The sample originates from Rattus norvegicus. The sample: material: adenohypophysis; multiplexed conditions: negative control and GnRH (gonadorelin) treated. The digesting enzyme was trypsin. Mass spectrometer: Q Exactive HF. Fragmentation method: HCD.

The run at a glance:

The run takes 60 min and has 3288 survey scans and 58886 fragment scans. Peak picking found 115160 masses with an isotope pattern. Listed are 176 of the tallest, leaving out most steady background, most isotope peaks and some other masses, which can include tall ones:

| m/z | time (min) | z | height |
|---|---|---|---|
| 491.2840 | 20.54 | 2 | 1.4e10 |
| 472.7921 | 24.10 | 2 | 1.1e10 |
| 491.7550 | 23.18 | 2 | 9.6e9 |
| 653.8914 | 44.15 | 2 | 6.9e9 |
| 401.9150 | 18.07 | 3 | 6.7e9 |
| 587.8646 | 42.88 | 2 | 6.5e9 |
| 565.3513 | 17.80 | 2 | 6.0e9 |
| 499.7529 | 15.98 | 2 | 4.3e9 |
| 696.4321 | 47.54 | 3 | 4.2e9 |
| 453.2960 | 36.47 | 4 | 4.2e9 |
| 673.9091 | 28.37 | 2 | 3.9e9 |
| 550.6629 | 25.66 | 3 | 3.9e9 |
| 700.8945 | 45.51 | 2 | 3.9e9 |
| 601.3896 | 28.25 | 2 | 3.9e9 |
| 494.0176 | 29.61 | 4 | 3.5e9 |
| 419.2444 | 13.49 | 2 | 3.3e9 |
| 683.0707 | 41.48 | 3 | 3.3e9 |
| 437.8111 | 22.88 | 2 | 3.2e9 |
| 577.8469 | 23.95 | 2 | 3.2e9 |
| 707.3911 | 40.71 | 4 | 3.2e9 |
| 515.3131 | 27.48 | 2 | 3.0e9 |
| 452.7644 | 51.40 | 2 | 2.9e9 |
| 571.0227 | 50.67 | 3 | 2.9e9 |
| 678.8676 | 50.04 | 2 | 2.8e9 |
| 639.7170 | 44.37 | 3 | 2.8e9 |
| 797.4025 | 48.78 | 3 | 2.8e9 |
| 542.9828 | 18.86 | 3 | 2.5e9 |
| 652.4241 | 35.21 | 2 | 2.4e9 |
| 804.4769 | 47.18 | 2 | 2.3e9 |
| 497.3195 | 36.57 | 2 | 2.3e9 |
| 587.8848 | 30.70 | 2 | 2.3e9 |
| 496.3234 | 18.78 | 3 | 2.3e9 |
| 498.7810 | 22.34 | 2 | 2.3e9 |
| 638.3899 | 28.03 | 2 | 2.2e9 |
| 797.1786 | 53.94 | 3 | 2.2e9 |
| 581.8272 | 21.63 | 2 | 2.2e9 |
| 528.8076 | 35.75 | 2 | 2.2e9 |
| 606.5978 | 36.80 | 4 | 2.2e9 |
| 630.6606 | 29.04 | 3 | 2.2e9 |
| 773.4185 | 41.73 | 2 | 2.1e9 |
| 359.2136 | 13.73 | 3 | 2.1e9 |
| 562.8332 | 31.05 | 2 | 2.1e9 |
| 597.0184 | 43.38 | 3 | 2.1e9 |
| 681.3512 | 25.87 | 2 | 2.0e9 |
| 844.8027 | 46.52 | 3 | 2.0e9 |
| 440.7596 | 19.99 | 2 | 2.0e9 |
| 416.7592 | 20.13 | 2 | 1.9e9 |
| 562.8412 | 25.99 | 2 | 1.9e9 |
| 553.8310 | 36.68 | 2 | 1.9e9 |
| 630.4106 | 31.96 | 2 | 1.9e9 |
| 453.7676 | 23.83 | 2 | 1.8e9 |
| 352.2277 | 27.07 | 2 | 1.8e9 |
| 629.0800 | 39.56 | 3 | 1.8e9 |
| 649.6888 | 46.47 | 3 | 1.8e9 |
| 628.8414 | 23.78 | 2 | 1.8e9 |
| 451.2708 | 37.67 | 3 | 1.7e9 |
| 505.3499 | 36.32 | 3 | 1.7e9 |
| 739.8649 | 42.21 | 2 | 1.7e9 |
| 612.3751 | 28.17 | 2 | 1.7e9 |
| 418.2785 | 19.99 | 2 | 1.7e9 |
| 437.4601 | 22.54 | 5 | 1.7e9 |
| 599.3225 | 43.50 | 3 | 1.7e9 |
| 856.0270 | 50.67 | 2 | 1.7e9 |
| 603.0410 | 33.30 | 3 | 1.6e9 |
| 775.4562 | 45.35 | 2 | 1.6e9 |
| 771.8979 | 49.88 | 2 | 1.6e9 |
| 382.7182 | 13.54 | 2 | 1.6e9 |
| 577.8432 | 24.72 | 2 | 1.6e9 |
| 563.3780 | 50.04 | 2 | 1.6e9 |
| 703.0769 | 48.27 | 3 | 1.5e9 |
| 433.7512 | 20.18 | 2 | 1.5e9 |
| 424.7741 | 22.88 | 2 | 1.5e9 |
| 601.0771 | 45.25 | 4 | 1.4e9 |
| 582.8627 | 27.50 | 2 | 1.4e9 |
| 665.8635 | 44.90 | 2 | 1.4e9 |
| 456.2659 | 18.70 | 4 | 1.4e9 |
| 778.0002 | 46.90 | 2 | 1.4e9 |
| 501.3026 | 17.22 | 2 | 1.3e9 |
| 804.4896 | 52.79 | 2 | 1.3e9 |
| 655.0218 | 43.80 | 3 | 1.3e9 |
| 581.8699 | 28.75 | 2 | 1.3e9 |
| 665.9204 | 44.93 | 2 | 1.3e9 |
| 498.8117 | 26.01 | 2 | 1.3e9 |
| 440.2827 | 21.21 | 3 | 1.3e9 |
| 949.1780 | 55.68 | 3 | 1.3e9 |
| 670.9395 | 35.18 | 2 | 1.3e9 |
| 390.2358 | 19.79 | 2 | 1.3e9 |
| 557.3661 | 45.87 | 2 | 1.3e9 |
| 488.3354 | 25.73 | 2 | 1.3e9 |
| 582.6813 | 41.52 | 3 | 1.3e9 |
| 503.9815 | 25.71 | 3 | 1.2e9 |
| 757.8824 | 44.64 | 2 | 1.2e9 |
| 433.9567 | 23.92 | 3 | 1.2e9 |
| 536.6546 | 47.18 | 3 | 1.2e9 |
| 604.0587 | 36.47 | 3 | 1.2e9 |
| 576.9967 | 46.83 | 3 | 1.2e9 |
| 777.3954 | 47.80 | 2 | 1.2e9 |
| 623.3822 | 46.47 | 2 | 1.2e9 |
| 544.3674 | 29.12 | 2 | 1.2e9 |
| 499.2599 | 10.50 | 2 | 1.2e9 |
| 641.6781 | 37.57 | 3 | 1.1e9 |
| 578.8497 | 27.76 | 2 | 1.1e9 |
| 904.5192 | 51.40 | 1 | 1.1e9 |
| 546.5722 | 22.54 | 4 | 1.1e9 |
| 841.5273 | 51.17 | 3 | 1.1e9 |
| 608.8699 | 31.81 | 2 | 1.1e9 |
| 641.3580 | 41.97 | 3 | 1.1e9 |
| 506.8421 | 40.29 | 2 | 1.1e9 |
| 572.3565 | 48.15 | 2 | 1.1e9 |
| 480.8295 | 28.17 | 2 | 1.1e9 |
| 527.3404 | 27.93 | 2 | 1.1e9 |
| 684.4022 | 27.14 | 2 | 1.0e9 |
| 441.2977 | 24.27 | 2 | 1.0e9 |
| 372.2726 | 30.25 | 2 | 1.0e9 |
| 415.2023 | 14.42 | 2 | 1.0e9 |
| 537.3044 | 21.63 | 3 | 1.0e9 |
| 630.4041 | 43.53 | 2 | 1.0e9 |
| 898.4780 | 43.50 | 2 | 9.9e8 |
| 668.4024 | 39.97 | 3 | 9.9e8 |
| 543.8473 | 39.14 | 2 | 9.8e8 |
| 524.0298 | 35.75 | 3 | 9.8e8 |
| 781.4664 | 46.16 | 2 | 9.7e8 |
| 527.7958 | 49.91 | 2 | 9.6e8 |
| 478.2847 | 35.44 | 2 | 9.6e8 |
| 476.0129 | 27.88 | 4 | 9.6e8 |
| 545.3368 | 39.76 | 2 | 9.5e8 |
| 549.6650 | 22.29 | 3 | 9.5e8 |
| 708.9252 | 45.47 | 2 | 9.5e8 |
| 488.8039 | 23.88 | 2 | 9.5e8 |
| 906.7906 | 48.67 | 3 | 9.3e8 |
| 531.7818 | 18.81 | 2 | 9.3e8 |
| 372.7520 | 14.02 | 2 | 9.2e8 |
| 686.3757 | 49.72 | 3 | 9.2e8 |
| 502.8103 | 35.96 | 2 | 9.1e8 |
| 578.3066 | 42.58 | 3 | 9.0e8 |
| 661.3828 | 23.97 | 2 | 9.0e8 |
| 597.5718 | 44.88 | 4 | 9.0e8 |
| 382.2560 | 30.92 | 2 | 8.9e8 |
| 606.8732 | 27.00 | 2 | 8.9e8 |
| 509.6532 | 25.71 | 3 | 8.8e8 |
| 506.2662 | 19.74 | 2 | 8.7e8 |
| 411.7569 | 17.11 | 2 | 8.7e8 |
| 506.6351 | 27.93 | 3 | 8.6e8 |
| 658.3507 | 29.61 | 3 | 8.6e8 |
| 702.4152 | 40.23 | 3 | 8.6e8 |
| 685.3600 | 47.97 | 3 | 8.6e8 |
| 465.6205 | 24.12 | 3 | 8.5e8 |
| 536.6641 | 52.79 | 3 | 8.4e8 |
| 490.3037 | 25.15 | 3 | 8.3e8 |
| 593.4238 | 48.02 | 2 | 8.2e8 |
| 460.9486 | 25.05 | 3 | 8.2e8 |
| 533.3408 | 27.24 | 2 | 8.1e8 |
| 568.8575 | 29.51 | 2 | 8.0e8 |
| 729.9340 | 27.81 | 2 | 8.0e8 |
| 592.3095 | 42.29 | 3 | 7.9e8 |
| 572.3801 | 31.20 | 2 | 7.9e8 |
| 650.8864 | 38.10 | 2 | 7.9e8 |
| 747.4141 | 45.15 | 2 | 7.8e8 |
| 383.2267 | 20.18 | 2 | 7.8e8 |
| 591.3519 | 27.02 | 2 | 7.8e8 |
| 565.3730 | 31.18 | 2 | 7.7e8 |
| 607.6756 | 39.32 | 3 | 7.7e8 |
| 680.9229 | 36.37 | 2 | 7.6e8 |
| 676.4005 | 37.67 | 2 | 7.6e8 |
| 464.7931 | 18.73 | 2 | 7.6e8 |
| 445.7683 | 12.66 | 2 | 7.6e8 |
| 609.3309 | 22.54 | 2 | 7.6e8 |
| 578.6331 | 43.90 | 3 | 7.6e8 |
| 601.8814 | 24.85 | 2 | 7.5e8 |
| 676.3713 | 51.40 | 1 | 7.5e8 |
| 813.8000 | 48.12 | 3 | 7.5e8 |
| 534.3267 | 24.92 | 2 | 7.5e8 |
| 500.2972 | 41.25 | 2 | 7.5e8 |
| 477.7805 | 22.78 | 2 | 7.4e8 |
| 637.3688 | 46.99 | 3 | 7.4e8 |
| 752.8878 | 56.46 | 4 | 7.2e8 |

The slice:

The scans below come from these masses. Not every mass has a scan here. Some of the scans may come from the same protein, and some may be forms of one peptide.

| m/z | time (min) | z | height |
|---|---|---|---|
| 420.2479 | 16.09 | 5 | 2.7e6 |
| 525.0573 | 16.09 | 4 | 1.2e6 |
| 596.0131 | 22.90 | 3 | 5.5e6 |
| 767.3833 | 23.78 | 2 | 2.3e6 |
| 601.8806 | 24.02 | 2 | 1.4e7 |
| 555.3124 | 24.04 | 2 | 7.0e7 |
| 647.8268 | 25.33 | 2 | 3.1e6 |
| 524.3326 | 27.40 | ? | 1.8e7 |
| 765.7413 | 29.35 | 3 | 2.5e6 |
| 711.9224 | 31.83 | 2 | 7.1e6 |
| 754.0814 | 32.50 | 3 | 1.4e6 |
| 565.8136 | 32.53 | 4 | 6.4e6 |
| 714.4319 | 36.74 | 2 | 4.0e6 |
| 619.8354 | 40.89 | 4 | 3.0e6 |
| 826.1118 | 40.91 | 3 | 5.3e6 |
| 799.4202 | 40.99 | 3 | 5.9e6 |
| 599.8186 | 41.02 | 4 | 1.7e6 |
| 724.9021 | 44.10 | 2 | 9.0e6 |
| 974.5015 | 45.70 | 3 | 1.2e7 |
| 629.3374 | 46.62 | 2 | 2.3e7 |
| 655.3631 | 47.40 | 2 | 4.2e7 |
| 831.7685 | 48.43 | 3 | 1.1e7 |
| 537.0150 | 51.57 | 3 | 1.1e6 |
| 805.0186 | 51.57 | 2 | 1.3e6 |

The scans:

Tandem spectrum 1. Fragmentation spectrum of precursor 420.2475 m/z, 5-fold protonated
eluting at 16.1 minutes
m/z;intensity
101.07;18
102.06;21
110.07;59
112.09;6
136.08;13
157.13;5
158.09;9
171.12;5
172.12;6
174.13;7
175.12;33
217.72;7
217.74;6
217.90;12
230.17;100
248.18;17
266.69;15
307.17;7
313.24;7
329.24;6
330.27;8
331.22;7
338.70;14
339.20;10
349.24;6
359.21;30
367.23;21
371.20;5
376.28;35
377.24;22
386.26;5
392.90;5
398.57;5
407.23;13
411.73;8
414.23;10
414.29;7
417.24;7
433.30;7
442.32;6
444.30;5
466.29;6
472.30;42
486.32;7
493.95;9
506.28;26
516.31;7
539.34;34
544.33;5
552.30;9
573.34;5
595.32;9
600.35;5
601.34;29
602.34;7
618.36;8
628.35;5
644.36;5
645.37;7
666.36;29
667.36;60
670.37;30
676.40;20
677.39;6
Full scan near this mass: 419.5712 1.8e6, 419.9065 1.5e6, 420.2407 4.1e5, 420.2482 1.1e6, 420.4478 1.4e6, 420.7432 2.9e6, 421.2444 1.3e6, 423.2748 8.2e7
Leading candidate: [+229.1629]-ELEQK[+229.1629]PTHHYK[+229.1629]
Certainty: 99%
Protein: WD repeat-containing protein 81 (Wdr81, D4A929)
Labelled peaks: 376.28 y(1), 539.34 y(2), 676.40 y(3), 338.70 y(3)^2, 407.23 y(4)^2, 506.28 y(6)^2, 359.21 b(1), 472.30 b(2), 601.34 b(3), 331.22 a(1), 573.34 a(3), 371.20 LEQ internal, 101.07 immonium Q, 102.06 immonium E, 110.07 immonium H, 136.08 immonium Y, 230.17 cleaved tag

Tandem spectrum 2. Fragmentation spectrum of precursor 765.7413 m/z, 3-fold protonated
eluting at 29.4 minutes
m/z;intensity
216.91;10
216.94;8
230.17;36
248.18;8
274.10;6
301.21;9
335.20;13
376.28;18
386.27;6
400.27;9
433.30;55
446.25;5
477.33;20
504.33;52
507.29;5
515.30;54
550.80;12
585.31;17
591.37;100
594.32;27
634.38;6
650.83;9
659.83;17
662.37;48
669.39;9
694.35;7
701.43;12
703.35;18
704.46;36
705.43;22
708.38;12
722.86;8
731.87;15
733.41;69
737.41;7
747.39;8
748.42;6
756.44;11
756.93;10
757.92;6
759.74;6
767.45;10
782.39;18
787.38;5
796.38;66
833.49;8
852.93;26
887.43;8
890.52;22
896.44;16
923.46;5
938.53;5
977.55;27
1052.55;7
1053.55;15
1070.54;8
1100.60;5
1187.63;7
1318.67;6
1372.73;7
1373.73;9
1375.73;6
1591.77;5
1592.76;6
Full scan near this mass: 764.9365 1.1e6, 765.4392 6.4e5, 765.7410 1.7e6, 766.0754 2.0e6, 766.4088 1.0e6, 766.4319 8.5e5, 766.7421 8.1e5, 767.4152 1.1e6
Leading candidate: [+229.1629]-RPADVSSASSMSGELSAGK[+229.1629]
Certainty: 99%
Protein: Ubiquitin carboxyl-terminal hydrolase 8 (Usp8, D3ZN39)
Labelled peaks: 376.28 y(1), 433.30 y(2), 504.33 y(3), 591.37 y(4), 704.46 y(5), 833.49 y(6), 890.52 y(7), 977.55 y(8), 386.27 b(1), 669.39 b(4), 335.20 b(4)^2, 507.29 b(8)^2, 1100.60 b(9), 550.80 b(9)^2, 1187.63 b(10), 594.32 b(10)^2, 1318.67 b(11), 659.83 b(11)^2, 703.35 b(12)^2, 731.87 b(13)^2, 1591.77 b(14), 796.38 b(14)^2, 852.93 b(15)^2, 896.44 b(16)^2, 585.31 b(10)-H2O^2, 650.83 b(11)-H2O^2, 694.35 b(12)-H2O^2, 722.86 b(13)-H2O^2, 787.38 b(14)-H2O^2, 887.43 b(16)-H2O^2, 923.46 b(17)-NH3^2, 759.74 prec-H2O^3, 274.10 SGE internal, 230.17 cleaved tag, 1592.76 b(14)+i

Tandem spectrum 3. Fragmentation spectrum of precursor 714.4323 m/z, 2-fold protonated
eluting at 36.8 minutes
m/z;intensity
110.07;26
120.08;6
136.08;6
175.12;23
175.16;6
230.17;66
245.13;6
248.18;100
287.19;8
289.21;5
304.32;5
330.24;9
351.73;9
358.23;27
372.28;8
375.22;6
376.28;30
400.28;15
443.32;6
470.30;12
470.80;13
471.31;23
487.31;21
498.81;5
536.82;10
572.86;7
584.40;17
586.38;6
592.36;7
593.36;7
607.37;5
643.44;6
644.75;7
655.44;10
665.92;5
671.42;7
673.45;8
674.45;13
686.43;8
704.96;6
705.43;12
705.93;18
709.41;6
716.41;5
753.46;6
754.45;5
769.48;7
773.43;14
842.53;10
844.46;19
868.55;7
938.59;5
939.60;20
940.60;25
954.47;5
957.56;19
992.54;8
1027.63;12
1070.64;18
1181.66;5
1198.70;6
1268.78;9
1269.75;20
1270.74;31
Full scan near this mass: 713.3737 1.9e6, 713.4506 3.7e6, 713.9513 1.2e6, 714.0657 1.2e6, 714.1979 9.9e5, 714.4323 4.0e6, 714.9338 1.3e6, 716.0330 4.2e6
Leading candidate: [+229.1629]-QLLAGGVAGAVSR
Certainty: 99%
Protein: Mitochondrial adenyl nucleotide antiporter SLC25A24 (Slc25a24, B1WC67)
Labelled peaks: 175.12 y(1), 716.41 y(8), 773.43 y(9), 844.46 y(10), 957.56 y(11), 1070.64 y(12), 358.23 b(1), 471.31 b(2), 584.40 b(3), 655.44 b(4), 769.48 b(6), 868.55 b(7), 939.60 b(8), 245.13 y(2)-NH3, 330.24 a(1), 443.32 a(2), 705.43 prec-H2O^2, 705.93 prec-NH3^2, 230.17 cleaved tag

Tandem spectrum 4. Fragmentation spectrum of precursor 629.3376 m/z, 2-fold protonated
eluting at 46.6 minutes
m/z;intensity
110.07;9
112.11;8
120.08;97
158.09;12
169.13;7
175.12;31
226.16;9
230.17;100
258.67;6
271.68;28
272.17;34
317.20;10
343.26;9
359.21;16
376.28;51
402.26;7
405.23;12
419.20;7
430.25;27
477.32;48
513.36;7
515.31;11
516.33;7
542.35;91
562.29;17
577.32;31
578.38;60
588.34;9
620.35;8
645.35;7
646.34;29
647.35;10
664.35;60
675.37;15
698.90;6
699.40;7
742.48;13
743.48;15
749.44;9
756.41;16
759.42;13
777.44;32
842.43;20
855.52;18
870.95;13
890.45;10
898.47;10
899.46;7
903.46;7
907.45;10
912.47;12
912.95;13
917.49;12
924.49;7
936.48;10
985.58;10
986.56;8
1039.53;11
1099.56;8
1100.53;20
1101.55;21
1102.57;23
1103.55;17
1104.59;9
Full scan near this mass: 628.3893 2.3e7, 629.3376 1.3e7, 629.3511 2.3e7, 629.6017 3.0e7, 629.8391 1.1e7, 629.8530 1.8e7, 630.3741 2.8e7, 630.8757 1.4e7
Leading candidate: [+229.1629]-SMNIFGGFR
Certainty: 95%
Protein: Mitochondrial adenyl nucleotide antiporter SLC25A24 (Slc25a24, B1WC67)
Labelled peaks: 175.12 y(1), 317.20 b(1), 562.29 b(3), 675.37 b(4), 936.48 b(7), 158.09 y(1)-NH3, 419.20 y(4)-NH3, 120.08 immonium F, 230.17 cleaved tag

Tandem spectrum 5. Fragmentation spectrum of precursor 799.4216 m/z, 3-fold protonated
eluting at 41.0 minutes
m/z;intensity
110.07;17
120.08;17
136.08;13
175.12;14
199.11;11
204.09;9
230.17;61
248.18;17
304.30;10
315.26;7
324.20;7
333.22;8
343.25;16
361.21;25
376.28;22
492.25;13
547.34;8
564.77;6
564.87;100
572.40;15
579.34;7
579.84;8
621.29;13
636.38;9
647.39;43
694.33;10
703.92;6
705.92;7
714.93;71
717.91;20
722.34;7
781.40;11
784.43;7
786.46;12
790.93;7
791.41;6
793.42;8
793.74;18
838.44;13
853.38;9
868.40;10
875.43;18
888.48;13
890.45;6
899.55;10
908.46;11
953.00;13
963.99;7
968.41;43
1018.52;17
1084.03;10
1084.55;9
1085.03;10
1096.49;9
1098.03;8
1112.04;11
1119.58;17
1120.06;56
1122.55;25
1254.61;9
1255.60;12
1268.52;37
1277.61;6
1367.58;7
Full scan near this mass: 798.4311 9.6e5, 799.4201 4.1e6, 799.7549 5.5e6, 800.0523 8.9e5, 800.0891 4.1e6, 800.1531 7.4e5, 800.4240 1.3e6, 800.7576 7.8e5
Leading candidate: [+229.1629]-MMETMDQGDVIIRPSSK[+229.1629]
Certainty: 99%
Protein: SPT6 homolog, histone chaperone and transcription elongation factor (Supt6h, F1LR36)
Labelled peaks: 376.28 y(1), 647.39 y(4), 324.20 y(4)^2, 564.87 y(8)^2, 714.93 y(11)^2, 888.48 y(14)^2, 953.00 y(15)^2, 1018.52 y(16)^2, 361.21 b(1), 492.25 b(2), 621.29 b(3), 722.34 b(4), 853.38 b(5), 968.41 b(6), 1268.52 b(9), 1367.58 b(10), 875.43 b(13)^2, 899.55 y(6)-NH3, 705.92 y(11)-H2O^2, 333.22 a(1), 793.42 prec-H2O^3, 793.74 prec-NH3^3, 230.17 cleaved tag

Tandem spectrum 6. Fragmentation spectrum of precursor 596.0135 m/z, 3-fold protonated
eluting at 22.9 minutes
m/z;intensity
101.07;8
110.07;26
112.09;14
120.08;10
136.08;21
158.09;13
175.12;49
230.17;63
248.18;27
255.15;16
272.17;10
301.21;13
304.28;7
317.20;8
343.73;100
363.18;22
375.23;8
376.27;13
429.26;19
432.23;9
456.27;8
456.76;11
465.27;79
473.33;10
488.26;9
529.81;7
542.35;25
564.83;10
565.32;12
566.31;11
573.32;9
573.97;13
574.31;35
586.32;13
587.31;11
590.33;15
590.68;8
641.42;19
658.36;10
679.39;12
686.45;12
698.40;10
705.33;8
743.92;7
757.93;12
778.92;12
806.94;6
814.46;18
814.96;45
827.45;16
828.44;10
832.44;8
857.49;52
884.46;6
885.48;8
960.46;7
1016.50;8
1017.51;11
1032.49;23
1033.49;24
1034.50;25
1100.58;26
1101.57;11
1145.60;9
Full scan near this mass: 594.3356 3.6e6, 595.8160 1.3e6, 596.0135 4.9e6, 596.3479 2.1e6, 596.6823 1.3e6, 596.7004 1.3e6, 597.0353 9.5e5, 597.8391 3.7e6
Leading candidate: [+229.1629]-AQLVTDQDGK[+229.1629]PR
Certainty: 99%
Protein: Ubiquitin carboxyl-terminal hydrolase 8 (Usp8, D3ZN39)
Labelled peaks: 175.12 y(1), 272.17 y(2), 686.45 y(4), 343.73 y(4)^2, 465.27 y(6)^2, 1145.60 y(8), 573.32 y(8)^2, 679.39 y(10)^2, 301.21 b(1), 429.26 b(2), 542.35 b(3), 641.42 b(4), 857.49 b(6), 1100.58 b(8), 757.93 b(10)^2, 158.09 y(1)-NH3, 255.15 y(2)-NH3, 456.27 y(6)-H2O^2, 456.76 y(6)-NH3^2, 590.33 prec-NH3^3, 101.07 immonium Q, 112.09 immonium R-NH3, 230.17 cleaved tag

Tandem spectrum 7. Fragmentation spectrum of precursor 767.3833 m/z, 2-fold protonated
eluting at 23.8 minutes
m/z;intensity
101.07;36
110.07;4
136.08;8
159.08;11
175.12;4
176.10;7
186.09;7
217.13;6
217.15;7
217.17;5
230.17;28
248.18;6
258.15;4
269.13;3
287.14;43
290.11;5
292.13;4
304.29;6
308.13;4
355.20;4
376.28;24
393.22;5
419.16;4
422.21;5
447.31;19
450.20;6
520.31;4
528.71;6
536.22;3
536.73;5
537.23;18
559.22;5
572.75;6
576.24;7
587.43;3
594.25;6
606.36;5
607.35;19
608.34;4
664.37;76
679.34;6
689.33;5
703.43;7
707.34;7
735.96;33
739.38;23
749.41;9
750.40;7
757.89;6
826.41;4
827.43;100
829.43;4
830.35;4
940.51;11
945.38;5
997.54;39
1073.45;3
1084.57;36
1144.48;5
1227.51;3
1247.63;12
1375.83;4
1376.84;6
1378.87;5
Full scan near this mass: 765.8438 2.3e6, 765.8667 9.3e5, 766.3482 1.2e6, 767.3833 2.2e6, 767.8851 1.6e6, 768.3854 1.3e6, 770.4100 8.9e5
Leading candidate: TGQYSGIYGC[+57.0215]AK[+229.1629]
Certainty: 99%
Protein: Mitochondrial adenyl nucleotide antiporter SLC25A24 (Slc25a24, B1WC67)
Labelled peaks: 376.28 y(1), 447.31 y(2), 607.35 y(3), 664.37 y(4), 827.43 y(5), 940.51 y(6), 997.54 y(7), 1084.57 y(8), 1247.63 y(9), 159.08 b(2), 287.14 b(3), 450.20 b(4), 537.23 b(5), 594.25 b(6), 707.34 b(7), 679.34 y(10)-H2O^2, 269.13 b(3)-H2O, 576.24 b(6)-H2O, 689.33 b(7)-H2O, 422.21 a(4), 186.09 GQ internal, 258.15 SGI internal, 290.11 YSG-H2O internal, 292.13 QY internal, 308.13 YSG internal, 101.07 immonium Q, 136.08 immonium Y, 230.17 cleaved tag

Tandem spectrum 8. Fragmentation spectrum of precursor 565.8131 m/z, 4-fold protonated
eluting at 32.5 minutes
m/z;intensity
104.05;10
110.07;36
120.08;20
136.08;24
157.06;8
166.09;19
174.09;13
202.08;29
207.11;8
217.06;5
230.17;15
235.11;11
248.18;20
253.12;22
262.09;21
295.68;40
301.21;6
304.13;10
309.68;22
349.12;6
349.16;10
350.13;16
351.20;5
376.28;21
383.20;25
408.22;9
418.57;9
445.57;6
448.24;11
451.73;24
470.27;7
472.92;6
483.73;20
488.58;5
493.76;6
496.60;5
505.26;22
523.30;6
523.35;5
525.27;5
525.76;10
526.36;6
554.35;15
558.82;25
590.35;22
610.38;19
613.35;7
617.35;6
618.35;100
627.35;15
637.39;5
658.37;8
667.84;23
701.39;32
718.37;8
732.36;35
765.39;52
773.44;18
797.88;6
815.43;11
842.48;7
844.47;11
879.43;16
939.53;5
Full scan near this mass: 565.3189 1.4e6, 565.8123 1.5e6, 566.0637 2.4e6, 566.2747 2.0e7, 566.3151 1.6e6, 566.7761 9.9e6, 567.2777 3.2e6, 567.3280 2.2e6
Leading candidate: [+229.1629]-K[+229.1629]DVDEAHYAYSFK[+229.1629]
Certainty: 99%
Protein: SPT6 homolog, histone chaperone and transcription elongation factor (Supt6h, F1LR36)
Labelled peaks: 376.28 y(1), 523.35 y(2), 610.38 y(3), 773.44 y(4), 844.47 y(5), 523.30 b(5)^2, 558.82 b(6)^2, 627.35 b(7)^2, 418.57 b(7)^3, 472.92 b(8)^3, 496.60 b(9)^3, 618.35 b(7)-H2O^2, 110.07 immonium H, 120.08 immonium F, 136.08 immonium Y, 230.17 cleaved tag

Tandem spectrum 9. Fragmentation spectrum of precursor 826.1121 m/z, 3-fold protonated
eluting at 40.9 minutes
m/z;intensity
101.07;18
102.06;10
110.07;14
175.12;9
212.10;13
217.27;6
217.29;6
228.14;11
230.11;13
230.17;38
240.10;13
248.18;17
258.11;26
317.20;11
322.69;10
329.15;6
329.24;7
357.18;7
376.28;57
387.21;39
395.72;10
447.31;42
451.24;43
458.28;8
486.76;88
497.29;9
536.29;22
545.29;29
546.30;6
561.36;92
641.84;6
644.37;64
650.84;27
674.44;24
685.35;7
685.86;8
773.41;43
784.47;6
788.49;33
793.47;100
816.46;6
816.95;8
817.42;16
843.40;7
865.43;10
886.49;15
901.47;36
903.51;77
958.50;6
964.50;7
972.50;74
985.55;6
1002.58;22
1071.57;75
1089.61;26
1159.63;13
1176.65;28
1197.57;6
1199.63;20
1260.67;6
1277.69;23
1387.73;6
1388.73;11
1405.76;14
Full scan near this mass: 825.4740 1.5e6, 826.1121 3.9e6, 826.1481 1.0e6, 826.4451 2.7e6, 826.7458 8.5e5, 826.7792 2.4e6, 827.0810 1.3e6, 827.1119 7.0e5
Leading candidate: [+229.1629]-SPMVEQAVQTSSVDNLNAK[+229.1629]
Certainty: 99%
Protein: LSM family member 14B (Lsm14b, A0A0G2JZY0)
Labelled peaks: 376.28 y(1), 447.31 y(2), 561.36 y(3), 674.44 y(4), 788.49 y(5), 903.51 y(6), 1002.58 y(7), 1089.61 y(8), 1176.65 y(9), 1277.69 y(10), 1405.76 y(11), 317.20 b(1), 545.29 b(3), 644.37 b(4), 773.41 b(5), 901.47 b(6), 972.50 b(7), 1071.57 b(8), 1199.63 b(9), 886.49 y(6)-NH3, 985.55 y(7)-NH3, 1260.67 y(10)-NH3, 1388.73 y(11)-NH3, 212.10 QT-H2O internal, 228.14 VQ internal, 230.11 QT internal, 240.10 EQ-H2O internal, 258.11 EQ internal, 329.15 EQA internal, 357.18 VEQ internal, 101.07 immonium Q, 102.06 immonium E, 230.17 cleaved tag

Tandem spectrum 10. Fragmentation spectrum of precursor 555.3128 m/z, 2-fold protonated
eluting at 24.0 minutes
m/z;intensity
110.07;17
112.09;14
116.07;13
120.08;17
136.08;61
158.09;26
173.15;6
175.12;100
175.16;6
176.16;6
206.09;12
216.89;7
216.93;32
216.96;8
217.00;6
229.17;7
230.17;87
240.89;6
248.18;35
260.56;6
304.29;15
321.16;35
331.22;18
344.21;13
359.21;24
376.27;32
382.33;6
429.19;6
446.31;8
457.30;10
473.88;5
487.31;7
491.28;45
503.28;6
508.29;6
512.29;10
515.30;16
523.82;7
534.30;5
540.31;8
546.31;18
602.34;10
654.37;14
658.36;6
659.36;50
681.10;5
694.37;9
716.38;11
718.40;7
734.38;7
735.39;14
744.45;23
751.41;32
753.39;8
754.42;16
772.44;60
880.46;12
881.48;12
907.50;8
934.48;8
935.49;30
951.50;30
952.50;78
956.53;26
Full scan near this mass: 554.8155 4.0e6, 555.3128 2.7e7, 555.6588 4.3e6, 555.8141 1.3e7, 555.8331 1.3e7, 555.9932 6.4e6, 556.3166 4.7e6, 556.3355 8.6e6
Leading candidate: [+229.1629]-EGVSGLYR
Certainty: 98%
Protein: Mitochondrial adenyl nucleotide antiporter SLC25A24 (Slc25a24, B1WC67)
Labelled peaks: 175.12 y(1), 508.29 y(4), 751.41 y(7), 359.21 b(1), 515.30 b(3), 602.34 b(4), 659.36 b(5), 772.44 b(6), 158.09 y(1)-NH3, 321.16 y(2)-NH3, 331.22 a(1), 487.31 a(3), 744.45 a(6), 546.31 prec-H2O^2, 112.09 immonium R-NH3, 136.08 immonium Y, 230.17 cleaved tag

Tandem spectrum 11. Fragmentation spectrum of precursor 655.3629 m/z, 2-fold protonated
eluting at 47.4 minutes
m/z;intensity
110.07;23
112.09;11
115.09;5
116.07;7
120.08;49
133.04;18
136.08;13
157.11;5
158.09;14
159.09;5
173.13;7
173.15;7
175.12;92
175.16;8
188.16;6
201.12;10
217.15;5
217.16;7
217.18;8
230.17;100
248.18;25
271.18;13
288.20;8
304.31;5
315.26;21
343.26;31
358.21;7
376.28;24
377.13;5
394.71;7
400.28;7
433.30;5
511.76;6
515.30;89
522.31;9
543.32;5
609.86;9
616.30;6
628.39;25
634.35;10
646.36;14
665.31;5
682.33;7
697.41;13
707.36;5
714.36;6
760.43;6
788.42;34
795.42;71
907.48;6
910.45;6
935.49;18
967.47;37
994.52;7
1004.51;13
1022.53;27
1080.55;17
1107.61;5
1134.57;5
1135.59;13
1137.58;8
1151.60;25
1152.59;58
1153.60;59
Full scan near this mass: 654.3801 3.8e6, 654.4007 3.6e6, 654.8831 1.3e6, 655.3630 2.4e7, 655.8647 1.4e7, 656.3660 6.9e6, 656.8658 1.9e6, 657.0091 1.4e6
Leading candidate: [+229.1629]-LGDIC[+57.0215]FSLR
Certainty: 99%
Protein: Synaptotagmin-5 (Syt5, P47861) (or a close relative)
Labelled peaks: 175.12 y(1), 288.20 y(2), 522.31 y(4), 682.33 y(5), 795.42 y(6), 910.45 y(7), 967.47 y(8), 343.26 b(1), 400.28 b(2), 515.30 b(3), 628.39 b(4), 788.42 b(5), 935.49 b(6), 1022.53 b(7), 157.11 y(1)-H2O, 158.09 y(1)-NH3, 271.18 y(2)-NH3, 358.21 y(3)-NH3, 665.31 y(5)-NH3, 1004.51 b(7)-H2O, 315.26 a(1), 760.43 a(5), 994.52 a(7), 646.36 prec-H2O^2, 173.13 SL-CO internal, 201.12 SL internal, 112.09 immonium R-NH3, 120.08 immonium F, 133.04 immonium C(cam), 230.17 cleaved tag

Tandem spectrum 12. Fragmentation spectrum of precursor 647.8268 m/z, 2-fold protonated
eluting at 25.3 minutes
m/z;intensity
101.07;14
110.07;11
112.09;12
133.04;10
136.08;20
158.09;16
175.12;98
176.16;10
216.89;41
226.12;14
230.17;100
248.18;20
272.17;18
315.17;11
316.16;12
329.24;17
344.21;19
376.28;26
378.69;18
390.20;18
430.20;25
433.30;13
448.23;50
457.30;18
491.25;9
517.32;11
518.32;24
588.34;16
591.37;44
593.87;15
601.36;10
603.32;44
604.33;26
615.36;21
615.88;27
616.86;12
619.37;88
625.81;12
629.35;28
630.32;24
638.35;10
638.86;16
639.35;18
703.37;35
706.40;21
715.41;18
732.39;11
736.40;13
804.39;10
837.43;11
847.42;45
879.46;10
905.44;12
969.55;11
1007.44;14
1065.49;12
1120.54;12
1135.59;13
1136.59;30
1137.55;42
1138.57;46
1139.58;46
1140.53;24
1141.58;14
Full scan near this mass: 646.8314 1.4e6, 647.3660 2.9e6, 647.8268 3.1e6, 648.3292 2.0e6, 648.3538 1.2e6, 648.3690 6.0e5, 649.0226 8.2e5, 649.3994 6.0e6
Leading candidate: [+229.1629]-C[+57.0215]TLQDC[+57.0215]LR
Certainty: 99%
Protein: Ubiquitin carboxyl-terminal hydrolase 8 (Usp8, D3ZN39)
Labelled peaks: 175.12 y(1), 448.23 y(3), 804.39 y(6), 905.44 y(7), 390.20 b(1), 491.25 b(2), 604.33 b(3), 732.39 b(4), 847.42 b(5), 1007.44 b(6), 1120.54 b(7), 158.09 y(1)-NH3, 101.07 immonium Q, 112.09 immonium R-NH3, 133.04 immonium C(cam), 230.17 cleaved tag

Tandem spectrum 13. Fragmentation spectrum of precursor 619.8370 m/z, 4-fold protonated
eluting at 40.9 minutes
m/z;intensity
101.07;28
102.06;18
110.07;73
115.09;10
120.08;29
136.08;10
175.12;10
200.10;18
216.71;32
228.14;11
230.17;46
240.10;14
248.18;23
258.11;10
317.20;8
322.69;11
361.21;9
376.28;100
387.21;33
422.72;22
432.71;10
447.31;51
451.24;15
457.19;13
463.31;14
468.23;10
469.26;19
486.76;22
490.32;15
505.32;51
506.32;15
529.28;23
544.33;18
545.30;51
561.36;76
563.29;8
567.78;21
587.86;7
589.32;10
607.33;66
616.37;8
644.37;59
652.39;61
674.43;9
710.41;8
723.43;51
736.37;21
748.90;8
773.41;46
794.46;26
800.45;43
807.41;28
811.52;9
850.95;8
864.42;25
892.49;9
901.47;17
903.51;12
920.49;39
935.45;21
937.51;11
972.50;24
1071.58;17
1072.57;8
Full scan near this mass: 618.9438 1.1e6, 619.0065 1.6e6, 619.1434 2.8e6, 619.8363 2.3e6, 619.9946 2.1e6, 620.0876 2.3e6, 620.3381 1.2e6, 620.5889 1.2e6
The same neutral mass as scan 9, in a different charge state and at about the same time. Recurring here: scan 9's b(6), b(7), b(8), y(1), y(2), y(3), y(4) and y(6).
Leading candidate: [+229.1629]-SPMVEQAVQTSSVDNLNAK[+229.1629]
Certainty: 99%
Protein: LSM family member 14B (Lsm14b, A0A0G2JZY0)
Labelled peaks: 376.28 y(1), 447.31 y(2), 561.36 y(3), 674.43 y(4), 903.51 y(6), 317.20 b(1), 545.30 b(3), 644.37 b(4), 773.41 b(5), 901.47 b(6), 972.50 b(7), 1071.58 b(8), 544.33 y(3)-NH3, 1072.57 y(8)-NH3, 616.37 a(4), 101.07 immonium Q, 102.06 immonium E, 230.17 cleaved tag

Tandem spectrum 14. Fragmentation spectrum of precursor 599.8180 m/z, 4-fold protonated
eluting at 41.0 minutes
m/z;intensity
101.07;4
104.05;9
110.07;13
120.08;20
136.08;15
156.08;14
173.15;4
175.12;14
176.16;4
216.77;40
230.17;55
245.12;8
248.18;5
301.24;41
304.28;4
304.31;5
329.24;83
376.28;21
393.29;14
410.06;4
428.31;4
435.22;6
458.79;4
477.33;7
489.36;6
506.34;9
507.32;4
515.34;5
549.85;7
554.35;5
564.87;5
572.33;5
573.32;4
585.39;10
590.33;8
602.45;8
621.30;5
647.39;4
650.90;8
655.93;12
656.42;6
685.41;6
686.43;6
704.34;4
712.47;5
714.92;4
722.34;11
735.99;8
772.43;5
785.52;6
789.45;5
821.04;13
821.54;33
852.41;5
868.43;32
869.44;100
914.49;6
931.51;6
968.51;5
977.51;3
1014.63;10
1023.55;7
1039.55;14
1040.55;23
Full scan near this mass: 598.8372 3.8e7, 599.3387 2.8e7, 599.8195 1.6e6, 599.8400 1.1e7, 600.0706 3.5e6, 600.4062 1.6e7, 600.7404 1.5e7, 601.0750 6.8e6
The same neutral mass as scan 5, in a different charge state and at about the same time. Shared peaks include scan 5's b(3), b(4), y(1), y(4), y(8)^2 and y(11)^2.
Leading candidate: [+229.1629]-MMETMDQGDVIIRPSSK[+229.1629]
Certainty: 90%
Protein: SPT6 homolog, histone chaperone and transcription elongation factor (Supt6h, F1LR36)
Labelled peaks: 376.28 y(1), 647.39 y(4), 458.79 y(6)^2, 515.34 y(7)^2, 564.87 y(8)^2, 650.90 y(10)^2, 714.92 y(11)^2, 772.43 y(12)^2, 621.30 b(3), 722.34 b(4), 506.34 y(7)-H2O^2, 704.34 b(4)-H2O, 101.07 immonium Q, 104.05 immonium M, 230.17 cleaved tag

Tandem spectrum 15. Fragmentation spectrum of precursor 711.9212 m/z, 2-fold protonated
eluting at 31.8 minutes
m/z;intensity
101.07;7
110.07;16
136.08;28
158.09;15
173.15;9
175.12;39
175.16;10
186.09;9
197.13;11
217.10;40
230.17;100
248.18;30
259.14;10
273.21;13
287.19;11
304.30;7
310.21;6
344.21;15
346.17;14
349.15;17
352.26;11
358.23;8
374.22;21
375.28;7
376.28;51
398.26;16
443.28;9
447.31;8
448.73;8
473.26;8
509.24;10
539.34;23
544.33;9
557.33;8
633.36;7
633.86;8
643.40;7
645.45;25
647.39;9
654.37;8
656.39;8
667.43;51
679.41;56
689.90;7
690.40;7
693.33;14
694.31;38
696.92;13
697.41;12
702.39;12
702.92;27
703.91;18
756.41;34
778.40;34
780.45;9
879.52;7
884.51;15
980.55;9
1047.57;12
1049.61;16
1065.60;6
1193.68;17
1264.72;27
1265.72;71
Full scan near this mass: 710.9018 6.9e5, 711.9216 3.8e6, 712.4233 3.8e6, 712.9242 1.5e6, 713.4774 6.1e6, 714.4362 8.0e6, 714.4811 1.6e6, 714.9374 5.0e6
Leading candidate: [+229.1629]-GSPAVDVAVK[+229.1629] + a sodium ion in place of a proton (+21.982 Da) (site open)
Certainty: 25%
Protein: Transthyretin (Ttr, P02767), if the peptide is right
Labelled peaks: 376.28 y(1), 645.45 y(4), 1049.61 y(8), 287.19 b(1), 374.22 b(2), 778.40 b(6), 1047.57 b(9), 443.28 a(3), 702.92 prec-H2O^2, 230.17 cleaved tag

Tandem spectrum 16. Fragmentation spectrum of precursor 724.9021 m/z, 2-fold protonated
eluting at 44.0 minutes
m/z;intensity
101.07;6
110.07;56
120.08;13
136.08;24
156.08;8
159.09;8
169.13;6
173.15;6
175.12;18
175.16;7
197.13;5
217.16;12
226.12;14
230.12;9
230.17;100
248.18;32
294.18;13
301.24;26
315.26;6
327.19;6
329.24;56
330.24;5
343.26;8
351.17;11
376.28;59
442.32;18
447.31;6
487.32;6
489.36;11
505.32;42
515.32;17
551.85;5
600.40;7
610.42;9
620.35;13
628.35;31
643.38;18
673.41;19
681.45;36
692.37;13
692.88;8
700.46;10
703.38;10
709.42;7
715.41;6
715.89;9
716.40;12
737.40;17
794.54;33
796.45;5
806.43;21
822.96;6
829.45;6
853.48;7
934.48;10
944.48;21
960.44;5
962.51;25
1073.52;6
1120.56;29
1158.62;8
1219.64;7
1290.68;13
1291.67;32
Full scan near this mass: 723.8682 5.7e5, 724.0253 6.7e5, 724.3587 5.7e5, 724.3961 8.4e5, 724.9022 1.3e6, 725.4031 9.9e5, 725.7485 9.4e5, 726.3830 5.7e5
Leading candidate: [+229.1629]-VWQWDEK[+229.1629]
Certainty: 99%
Protein: SPT6 homolog, histone chaperone and transcription elongation factor (Supt6h, F1LR36)
Labelled peaks: 376.28 y(1), 505.32 y(2), 620.35 y(3), 806.43 y(4), 934.48 y(5), 1120.56 y(6), 329.24 b(1), 515.32 b(2), 643.38 b(3), 829.45 b(4), 944.48 b(5), 1073.52 b(6), 301.24 a(1), 487.32 a(2), 715.89 prec-H2O^2, 101.07 immonium Q, 159.09 immonium W, 230.17 cleaved tag, 716.40 prec-H2O^2+i

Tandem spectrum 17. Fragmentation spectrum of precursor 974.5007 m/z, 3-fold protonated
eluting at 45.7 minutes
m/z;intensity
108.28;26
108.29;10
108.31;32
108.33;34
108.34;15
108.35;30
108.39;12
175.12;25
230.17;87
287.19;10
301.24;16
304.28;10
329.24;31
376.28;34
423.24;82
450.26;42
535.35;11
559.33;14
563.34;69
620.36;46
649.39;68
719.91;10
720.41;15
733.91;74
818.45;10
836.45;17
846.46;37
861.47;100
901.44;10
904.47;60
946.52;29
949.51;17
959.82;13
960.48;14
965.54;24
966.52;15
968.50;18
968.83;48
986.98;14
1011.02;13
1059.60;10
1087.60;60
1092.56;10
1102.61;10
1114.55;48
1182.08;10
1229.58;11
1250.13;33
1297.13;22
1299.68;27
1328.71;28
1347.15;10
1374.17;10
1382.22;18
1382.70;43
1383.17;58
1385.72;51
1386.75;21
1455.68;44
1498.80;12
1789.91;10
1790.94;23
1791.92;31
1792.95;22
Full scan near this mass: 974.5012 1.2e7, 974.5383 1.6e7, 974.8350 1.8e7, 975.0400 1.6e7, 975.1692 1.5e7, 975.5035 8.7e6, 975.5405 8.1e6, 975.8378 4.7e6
Leading candidate: [+229.1629]-VTENYLC[+57.0215]K[+229.1629]PEDNVYSIDFTR
Certainty: 99%
Protein: Similar to Unc-119 protein homolog (Retinal protein 4) (RRG4) (Predicted), isoform CRA_a (Unc119b, A6J1W7)
Labelled peaks: 175.12 y(1), 423.24 y(3), 901.44 y(7), 1114.55 y(9), 1229.58 y(10), 1455.68 y(12), 986.98 y(14)^2, 1182.08 y(17)^2, 1297.13 y(19)^2, 329.24 b(1), 559.33 b(3), 836.45 b(5), 949.51 b(6), 733.91 b(8)^2, 904.47 b(11)^2, 1011.02 b(13)^2, 1092.56 b(14)^2, 1250.13 b(17)^2, 1374.17 b(19)^2, 1789.91 b(11)-H2O, 1790.94 b(11)-NH3, 301.24 a(1), 968.50 prec-H2O^3, 968.83 prec-NH3^3, 230.17 cleaved tag
Further peaks fit a co-eluting peptide: [+229.1629]-GYLGPEQLPDC[+57.0215]LK[+229.1629], 2+, precursor 974.54. Ions: 376.28 y(1), 450.26 b(2), 563.34 b(3), 620.36 b(4), 649.39 y(3), 846.46 b(6), 861.47 y(5), 1087.60 b(8), 1102.61 y(7), 1299.68 b(10), 1328.71 y(9), 1385.72 y(10)

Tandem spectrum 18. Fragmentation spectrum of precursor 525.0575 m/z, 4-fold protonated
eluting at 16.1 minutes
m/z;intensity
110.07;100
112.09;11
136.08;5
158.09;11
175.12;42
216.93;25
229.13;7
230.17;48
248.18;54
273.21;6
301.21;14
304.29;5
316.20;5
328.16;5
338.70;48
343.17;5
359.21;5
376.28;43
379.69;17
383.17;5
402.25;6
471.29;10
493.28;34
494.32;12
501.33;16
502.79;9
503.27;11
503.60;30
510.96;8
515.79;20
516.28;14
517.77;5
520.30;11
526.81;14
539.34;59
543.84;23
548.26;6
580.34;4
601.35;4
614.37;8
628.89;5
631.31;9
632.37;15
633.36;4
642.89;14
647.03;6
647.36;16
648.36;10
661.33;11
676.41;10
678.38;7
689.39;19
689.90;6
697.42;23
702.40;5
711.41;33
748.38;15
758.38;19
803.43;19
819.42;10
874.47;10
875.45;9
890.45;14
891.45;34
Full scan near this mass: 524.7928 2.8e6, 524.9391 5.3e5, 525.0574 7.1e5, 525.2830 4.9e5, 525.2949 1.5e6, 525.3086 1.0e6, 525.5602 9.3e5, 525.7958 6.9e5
The same neutral mass as scan 1, at another charge and at about the same time. The peaks in common include scan 1's b(1), b(3), y(1), y(2), y(3) and y(3)^2.
Leading candidate: [+229.1629]-ELEQK[+229.1629]PTHHYK[+229.1629]
Certainty: 99%
Protein: WD repeat-containing protein 81 (Wdr81, D4A929)
Labelled peaks: 376.28 y(1), 539.34 y(2), 676.41 y(3), 338.70 y(3)^2, 580.34 y(10)^3, 359.21 b(1), 601.35 b(3), 543.84 b(5)^2, 642.89 b(7)^2, 711.41 b(8)^2, 520.30 b(9)^3, 702.40 b(8)-H2O^2, 110.07 immonium H, 136.08 immonium Y, 230.17 cleaved tag
Further peaks fit a co-eluting peptide: [+229.1629]-ATVMGNAR, 2+, precursor 524.79. Ions: 175.12 y(1), 402.25 b(2), 501.33 b(3), 548.26 y(5), 632.37 b(4), 689.39 b(5), 748.38 y(7), 803.43 b(6), 874.47 b(7)

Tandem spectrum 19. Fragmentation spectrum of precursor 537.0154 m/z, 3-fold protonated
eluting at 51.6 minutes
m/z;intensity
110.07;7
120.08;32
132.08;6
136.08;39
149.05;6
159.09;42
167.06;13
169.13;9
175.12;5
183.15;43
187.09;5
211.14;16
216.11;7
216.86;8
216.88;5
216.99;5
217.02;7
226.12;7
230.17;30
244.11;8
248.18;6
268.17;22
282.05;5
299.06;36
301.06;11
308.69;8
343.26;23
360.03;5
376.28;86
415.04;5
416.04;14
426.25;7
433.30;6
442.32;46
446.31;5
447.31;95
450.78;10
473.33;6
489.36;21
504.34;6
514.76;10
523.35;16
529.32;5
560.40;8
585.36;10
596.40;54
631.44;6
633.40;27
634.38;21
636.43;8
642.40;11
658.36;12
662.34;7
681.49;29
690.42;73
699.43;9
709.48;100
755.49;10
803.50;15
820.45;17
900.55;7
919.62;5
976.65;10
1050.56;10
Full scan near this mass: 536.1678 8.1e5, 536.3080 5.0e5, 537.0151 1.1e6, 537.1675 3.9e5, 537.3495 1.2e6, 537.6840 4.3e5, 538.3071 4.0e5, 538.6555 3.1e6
Leading candidate: [+229.1629]-IVPGLPLGWAK[+229.1629]
Certainty: 99%
Protein: Ubiquitin carboxyl-terminal hydrolase 8 (Usp8, D3ZN39)
Labelled peaks: 376.28 y(1), 447.31 y(2), 633.40 y(3), 690.42 y(4), 803.50 y(5), 900.55 y(6), 450.78 y(6)^2, 343.26 b(1), 442.32 b(2), 596.40 b(4), 709.48 b(5), 919.62 b(7), 976.65 b(8), 308.69 y(3)-NH3^2, 681.49 a(5), 183.15 LP-CO internal, 211.14 LP internal, 216.11 GW-CO internal, 244.11 GW internal, 268.17 PGL internal, 159.09 immonium W, 230.17 cleaved tag

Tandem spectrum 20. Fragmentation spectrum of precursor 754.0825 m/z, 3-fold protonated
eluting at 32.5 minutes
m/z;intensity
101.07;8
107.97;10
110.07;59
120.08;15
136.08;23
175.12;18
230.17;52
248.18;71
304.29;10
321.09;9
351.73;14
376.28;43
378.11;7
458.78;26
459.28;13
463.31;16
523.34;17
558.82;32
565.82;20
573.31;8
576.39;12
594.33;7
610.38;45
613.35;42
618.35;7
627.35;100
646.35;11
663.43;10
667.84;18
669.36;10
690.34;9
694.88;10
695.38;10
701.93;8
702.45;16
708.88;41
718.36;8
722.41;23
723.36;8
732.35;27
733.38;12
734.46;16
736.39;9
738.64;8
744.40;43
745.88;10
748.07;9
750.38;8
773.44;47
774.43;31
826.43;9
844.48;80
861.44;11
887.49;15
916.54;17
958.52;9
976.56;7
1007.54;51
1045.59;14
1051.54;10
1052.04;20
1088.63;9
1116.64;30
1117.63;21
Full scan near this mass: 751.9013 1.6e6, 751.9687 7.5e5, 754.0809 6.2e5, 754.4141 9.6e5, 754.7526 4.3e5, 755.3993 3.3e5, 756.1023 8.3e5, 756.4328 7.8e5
The same neutral mass as scan 8, in a different charge state and at about the same time. Recurring here: scan 8's b(6)^2, b(7)^2, y(1), y(2), y(3), y(4) and y(5).
Leading candidate: [+229.1629]-K[+229.1629]DVDEAHYAYSFK[+229.1629]
Certainty: 99%
Protein: SPT6 homolog, histone chaperone and transcription elongation factor (Supt6h, F1LR36)
Labelled peaks: 376.28 y(1), 523.34 y(2), 610.38 y(3), 773.44 y(4), 844.48 y(5), 1007.54 y(6), 702.45 b(2), 351.73 b(2)^2, 916.54 b(4), 458.78 b(4)^2, 1045.59 b(5), 1116.64 b(6), 558.82 b(6)^2, 627.35 b(7)^2, 708.88 b(8)^2, 744.40 b(9)^2, 618.35 b(7)-H2O^2, 1088.63 a(6), 748.07 prec-H2O^3, 110.07 immonium H, 120.08 immonium F, 136.08 immonium Y, 230.17 cleaved tag

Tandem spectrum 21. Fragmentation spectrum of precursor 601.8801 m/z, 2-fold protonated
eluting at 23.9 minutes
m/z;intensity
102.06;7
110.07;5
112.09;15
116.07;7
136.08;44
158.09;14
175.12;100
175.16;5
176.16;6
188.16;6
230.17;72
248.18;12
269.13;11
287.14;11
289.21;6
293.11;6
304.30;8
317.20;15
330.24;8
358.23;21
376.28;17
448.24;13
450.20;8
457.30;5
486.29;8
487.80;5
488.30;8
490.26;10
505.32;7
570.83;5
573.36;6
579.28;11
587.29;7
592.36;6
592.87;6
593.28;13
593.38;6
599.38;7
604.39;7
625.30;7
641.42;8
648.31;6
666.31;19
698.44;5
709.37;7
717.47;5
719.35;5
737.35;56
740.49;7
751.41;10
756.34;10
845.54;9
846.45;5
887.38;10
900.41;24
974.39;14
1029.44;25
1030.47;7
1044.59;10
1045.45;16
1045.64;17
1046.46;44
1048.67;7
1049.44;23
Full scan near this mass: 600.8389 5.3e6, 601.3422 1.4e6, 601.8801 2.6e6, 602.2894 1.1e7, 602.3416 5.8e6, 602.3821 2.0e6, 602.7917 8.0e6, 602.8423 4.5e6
Leading candidate: [+229.1629]-AQGLVEK[+229.1629]
Certainty: 70%
Lower-ranked matches: [+229.1629]-QAGLVEK[+229.1629] - 10%
The order of two neighbouring residues is in doubt.
Protein: Tubby-like protein (Tulp3, F1M656), if the peptide is right
Labelled peaks, taking the likeliest candidate: 376.28 y(1), 505.32 y(2), 604.39 y(3), 717.47 y(4), 486.29 b(3), 599.38 b(4), 698.44 b(5), 488.30 y(2)-NH3, 593.38 prec-NH3^2, 102.06 immonium E, 230.17 cleaved tag
Further peaks fit a co-eluting peptide: [+229.1629]-SMMSAYER, 2+, precursor 602.29. Ions: 175.12 y(1), 448.24 b(2), 579.28 b(3), 625.30 y(5), 737.35 b(5), 756.34 y(6), 887.38 y(7)

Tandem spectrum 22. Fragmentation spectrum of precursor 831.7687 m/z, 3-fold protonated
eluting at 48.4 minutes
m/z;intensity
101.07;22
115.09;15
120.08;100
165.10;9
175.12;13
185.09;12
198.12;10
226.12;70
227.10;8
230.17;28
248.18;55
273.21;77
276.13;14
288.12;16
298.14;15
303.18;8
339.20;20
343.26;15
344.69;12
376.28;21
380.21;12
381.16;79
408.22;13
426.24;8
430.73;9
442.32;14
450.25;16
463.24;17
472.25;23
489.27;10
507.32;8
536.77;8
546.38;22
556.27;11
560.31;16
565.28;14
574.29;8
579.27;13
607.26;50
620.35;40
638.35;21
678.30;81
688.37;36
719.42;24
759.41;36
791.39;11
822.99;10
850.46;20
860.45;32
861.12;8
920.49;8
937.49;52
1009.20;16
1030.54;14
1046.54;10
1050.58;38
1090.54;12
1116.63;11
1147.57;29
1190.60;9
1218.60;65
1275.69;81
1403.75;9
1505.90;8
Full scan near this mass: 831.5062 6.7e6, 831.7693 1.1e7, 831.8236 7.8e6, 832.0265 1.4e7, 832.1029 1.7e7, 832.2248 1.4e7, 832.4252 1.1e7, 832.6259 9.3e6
Leading candidate: [+229.1629]-MQAQATTEGAPQLSMVGLFQR
Certainty: 99%
Protein: Mitochondrial adenyl nucleotide antiporter SLC25A24 (Slc25a24, B1WC67)
Labelled peaks: 175.12 y(1), 303.18 y(2), 450.25 y(3), 620.35 y(5), 719.42 y(6), 850.46 y(7), 937.49 y(8), 1050.58 y(9), 1275.69 y(11), 638.35 y(11)^2, 1403.75 y(13), 489.27 b(2), 560.31 b(3), 688.37 b(4), 759.41 b(5), 860.45 b(6), 1090.54 b(8), 1147.57 b(9), 1218.60 b(10), 472.25 b(2)-NH3, 198.12 PQ-CO internal, 226.12 PQ internal, 276.13 FQ internal, 288.12 TEG internal, 339.20 PQL internal, 426.24 PQLS internal, 101.07 immonium Q, 120.08 immonium F, 230.17 cleaved tag

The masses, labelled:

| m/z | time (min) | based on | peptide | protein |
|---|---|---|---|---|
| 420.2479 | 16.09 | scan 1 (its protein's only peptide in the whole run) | [+229.1629]-ELEQK[+229.1629]PTHHYK[+229.1629] | Wdr81 (rests on one peptide) |
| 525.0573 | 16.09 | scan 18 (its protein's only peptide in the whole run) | [+229.1629]-ELEQK[+229.1629]PTHHYK[+229.1629] | Wdr81 (rests on one peptide) |
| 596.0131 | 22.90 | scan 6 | [+229.1629]-AQLVTDQDGK[+229.1629]PR | Usp8 |
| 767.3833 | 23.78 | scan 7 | TGQYSGIYGC[+57.0215]AK[+229.1629] | Slc25a24 |
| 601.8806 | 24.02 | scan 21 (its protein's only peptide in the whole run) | [+229.1629]-AQGLVEK[+229.1629] (uncertain) | Tulp3, if the peptide is right (rests on one peptide) |
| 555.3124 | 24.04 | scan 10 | [+229.1629]-EGVSGLYR | Slc25a24 |
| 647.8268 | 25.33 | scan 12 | [+229.1629]-C[+57.0215]TLQDC[+57.0215]LR | Usp8 |
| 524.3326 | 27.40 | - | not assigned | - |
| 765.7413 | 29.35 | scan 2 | [+229.1629]-RPADVSSASSMSGELSAGK[+229.1629] | Usp8 |
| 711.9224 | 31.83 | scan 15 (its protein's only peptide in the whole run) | [+229.1629]-GSPAVDVAVK[+229.1629] + a sodium ion in place of a proton (+21.982 Da) (site open) (only a guess) | Ttr, if the peptide is right (rests on one peptide) |
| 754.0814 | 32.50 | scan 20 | [+229.1629]-K[+229.1629]DVDEAHYAYSFK[+229.1629] | Supt6h |
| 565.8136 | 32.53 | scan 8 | [+229.1629]-K[+229.1629]DVDEAHYAYSFK[+229.1629] | Supt6h |
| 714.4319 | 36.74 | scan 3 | [+229.1629]-QLLAGGVAGAVSR | Slc25a24 |
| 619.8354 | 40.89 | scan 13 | [+229.1629]-SPMVEQAVQTSSVDNLNAK[+229.1629] | Lsm14b |
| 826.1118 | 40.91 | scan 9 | [+229.1629]-SPMVEQAVQTSSVDNLNAK[+229.1629] | Lsm14b |
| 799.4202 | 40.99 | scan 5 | [+229.1629]-MMETMDQGDVIIRPSSK[+229.1629] | Supt6h |
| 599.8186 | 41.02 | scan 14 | [+229.1629]-MMETMDQGDVIIRPSSK[+229.1629] | Supt6h |
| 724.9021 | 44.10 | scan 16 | [+229.1629]-VWQWDEK[+229.1629] | Supt6h |
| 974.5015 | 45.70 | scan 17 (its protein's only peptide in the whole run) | [+229.1629]-VTENYLC[+57.0215]K[+229.1629]PEDNVYSIDFTR | Unc119b (rests on one peptide) |
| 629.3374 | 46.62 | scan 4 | [+229.1629]-SMNIFGGFR | Slc25a24 |
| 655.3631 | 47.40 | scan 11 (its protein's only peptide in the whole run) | [+229.1629]-LGDIC[+57.0215]FSLR | Syt5 (or a close relative) (rests on one peptide) |
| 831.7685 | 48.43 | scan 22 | [+229.1629]-MQAQATTEGAPQLSMVGLFQR | Slc25a24 |
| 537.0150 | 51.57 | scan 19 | [+229.1629]-IVPGLPLGWAK[+229.1629] | Usp8 |
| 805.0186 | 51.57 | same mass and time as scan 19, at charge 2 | [+229.1629]-IVPGLPLGWAK[+229.1629] | Usp8 |

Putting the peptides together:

- Scans 2, 6, 12 and 19: 4 peptides of Ubiquitin carboxyl-terminal hydrolase 8 (Usp8, D3ZN39). These scans cover residues 362-373, 575-593, 610-620 and 925-932 of its 1081 residues.
- Scans 3, 4, 7, 10 and 22: 5 peptides of Mitochondrial adenyl nucleotide antiporter SLC25A24 (Slc25a24, B1WC67). These scans cover residues 197-209, 229-237, 319-330, 411-431 and 436-443 of its 475 residues.
- Scans 5, 8, 14, 16 and 20: 3 peptides of SPT6 homolog, histone chaperone and transcription elongation factor (Supt6h, F1LR36). These scans cover residues 396-402, 626-638 and 1346-1362 of its 1726 residues.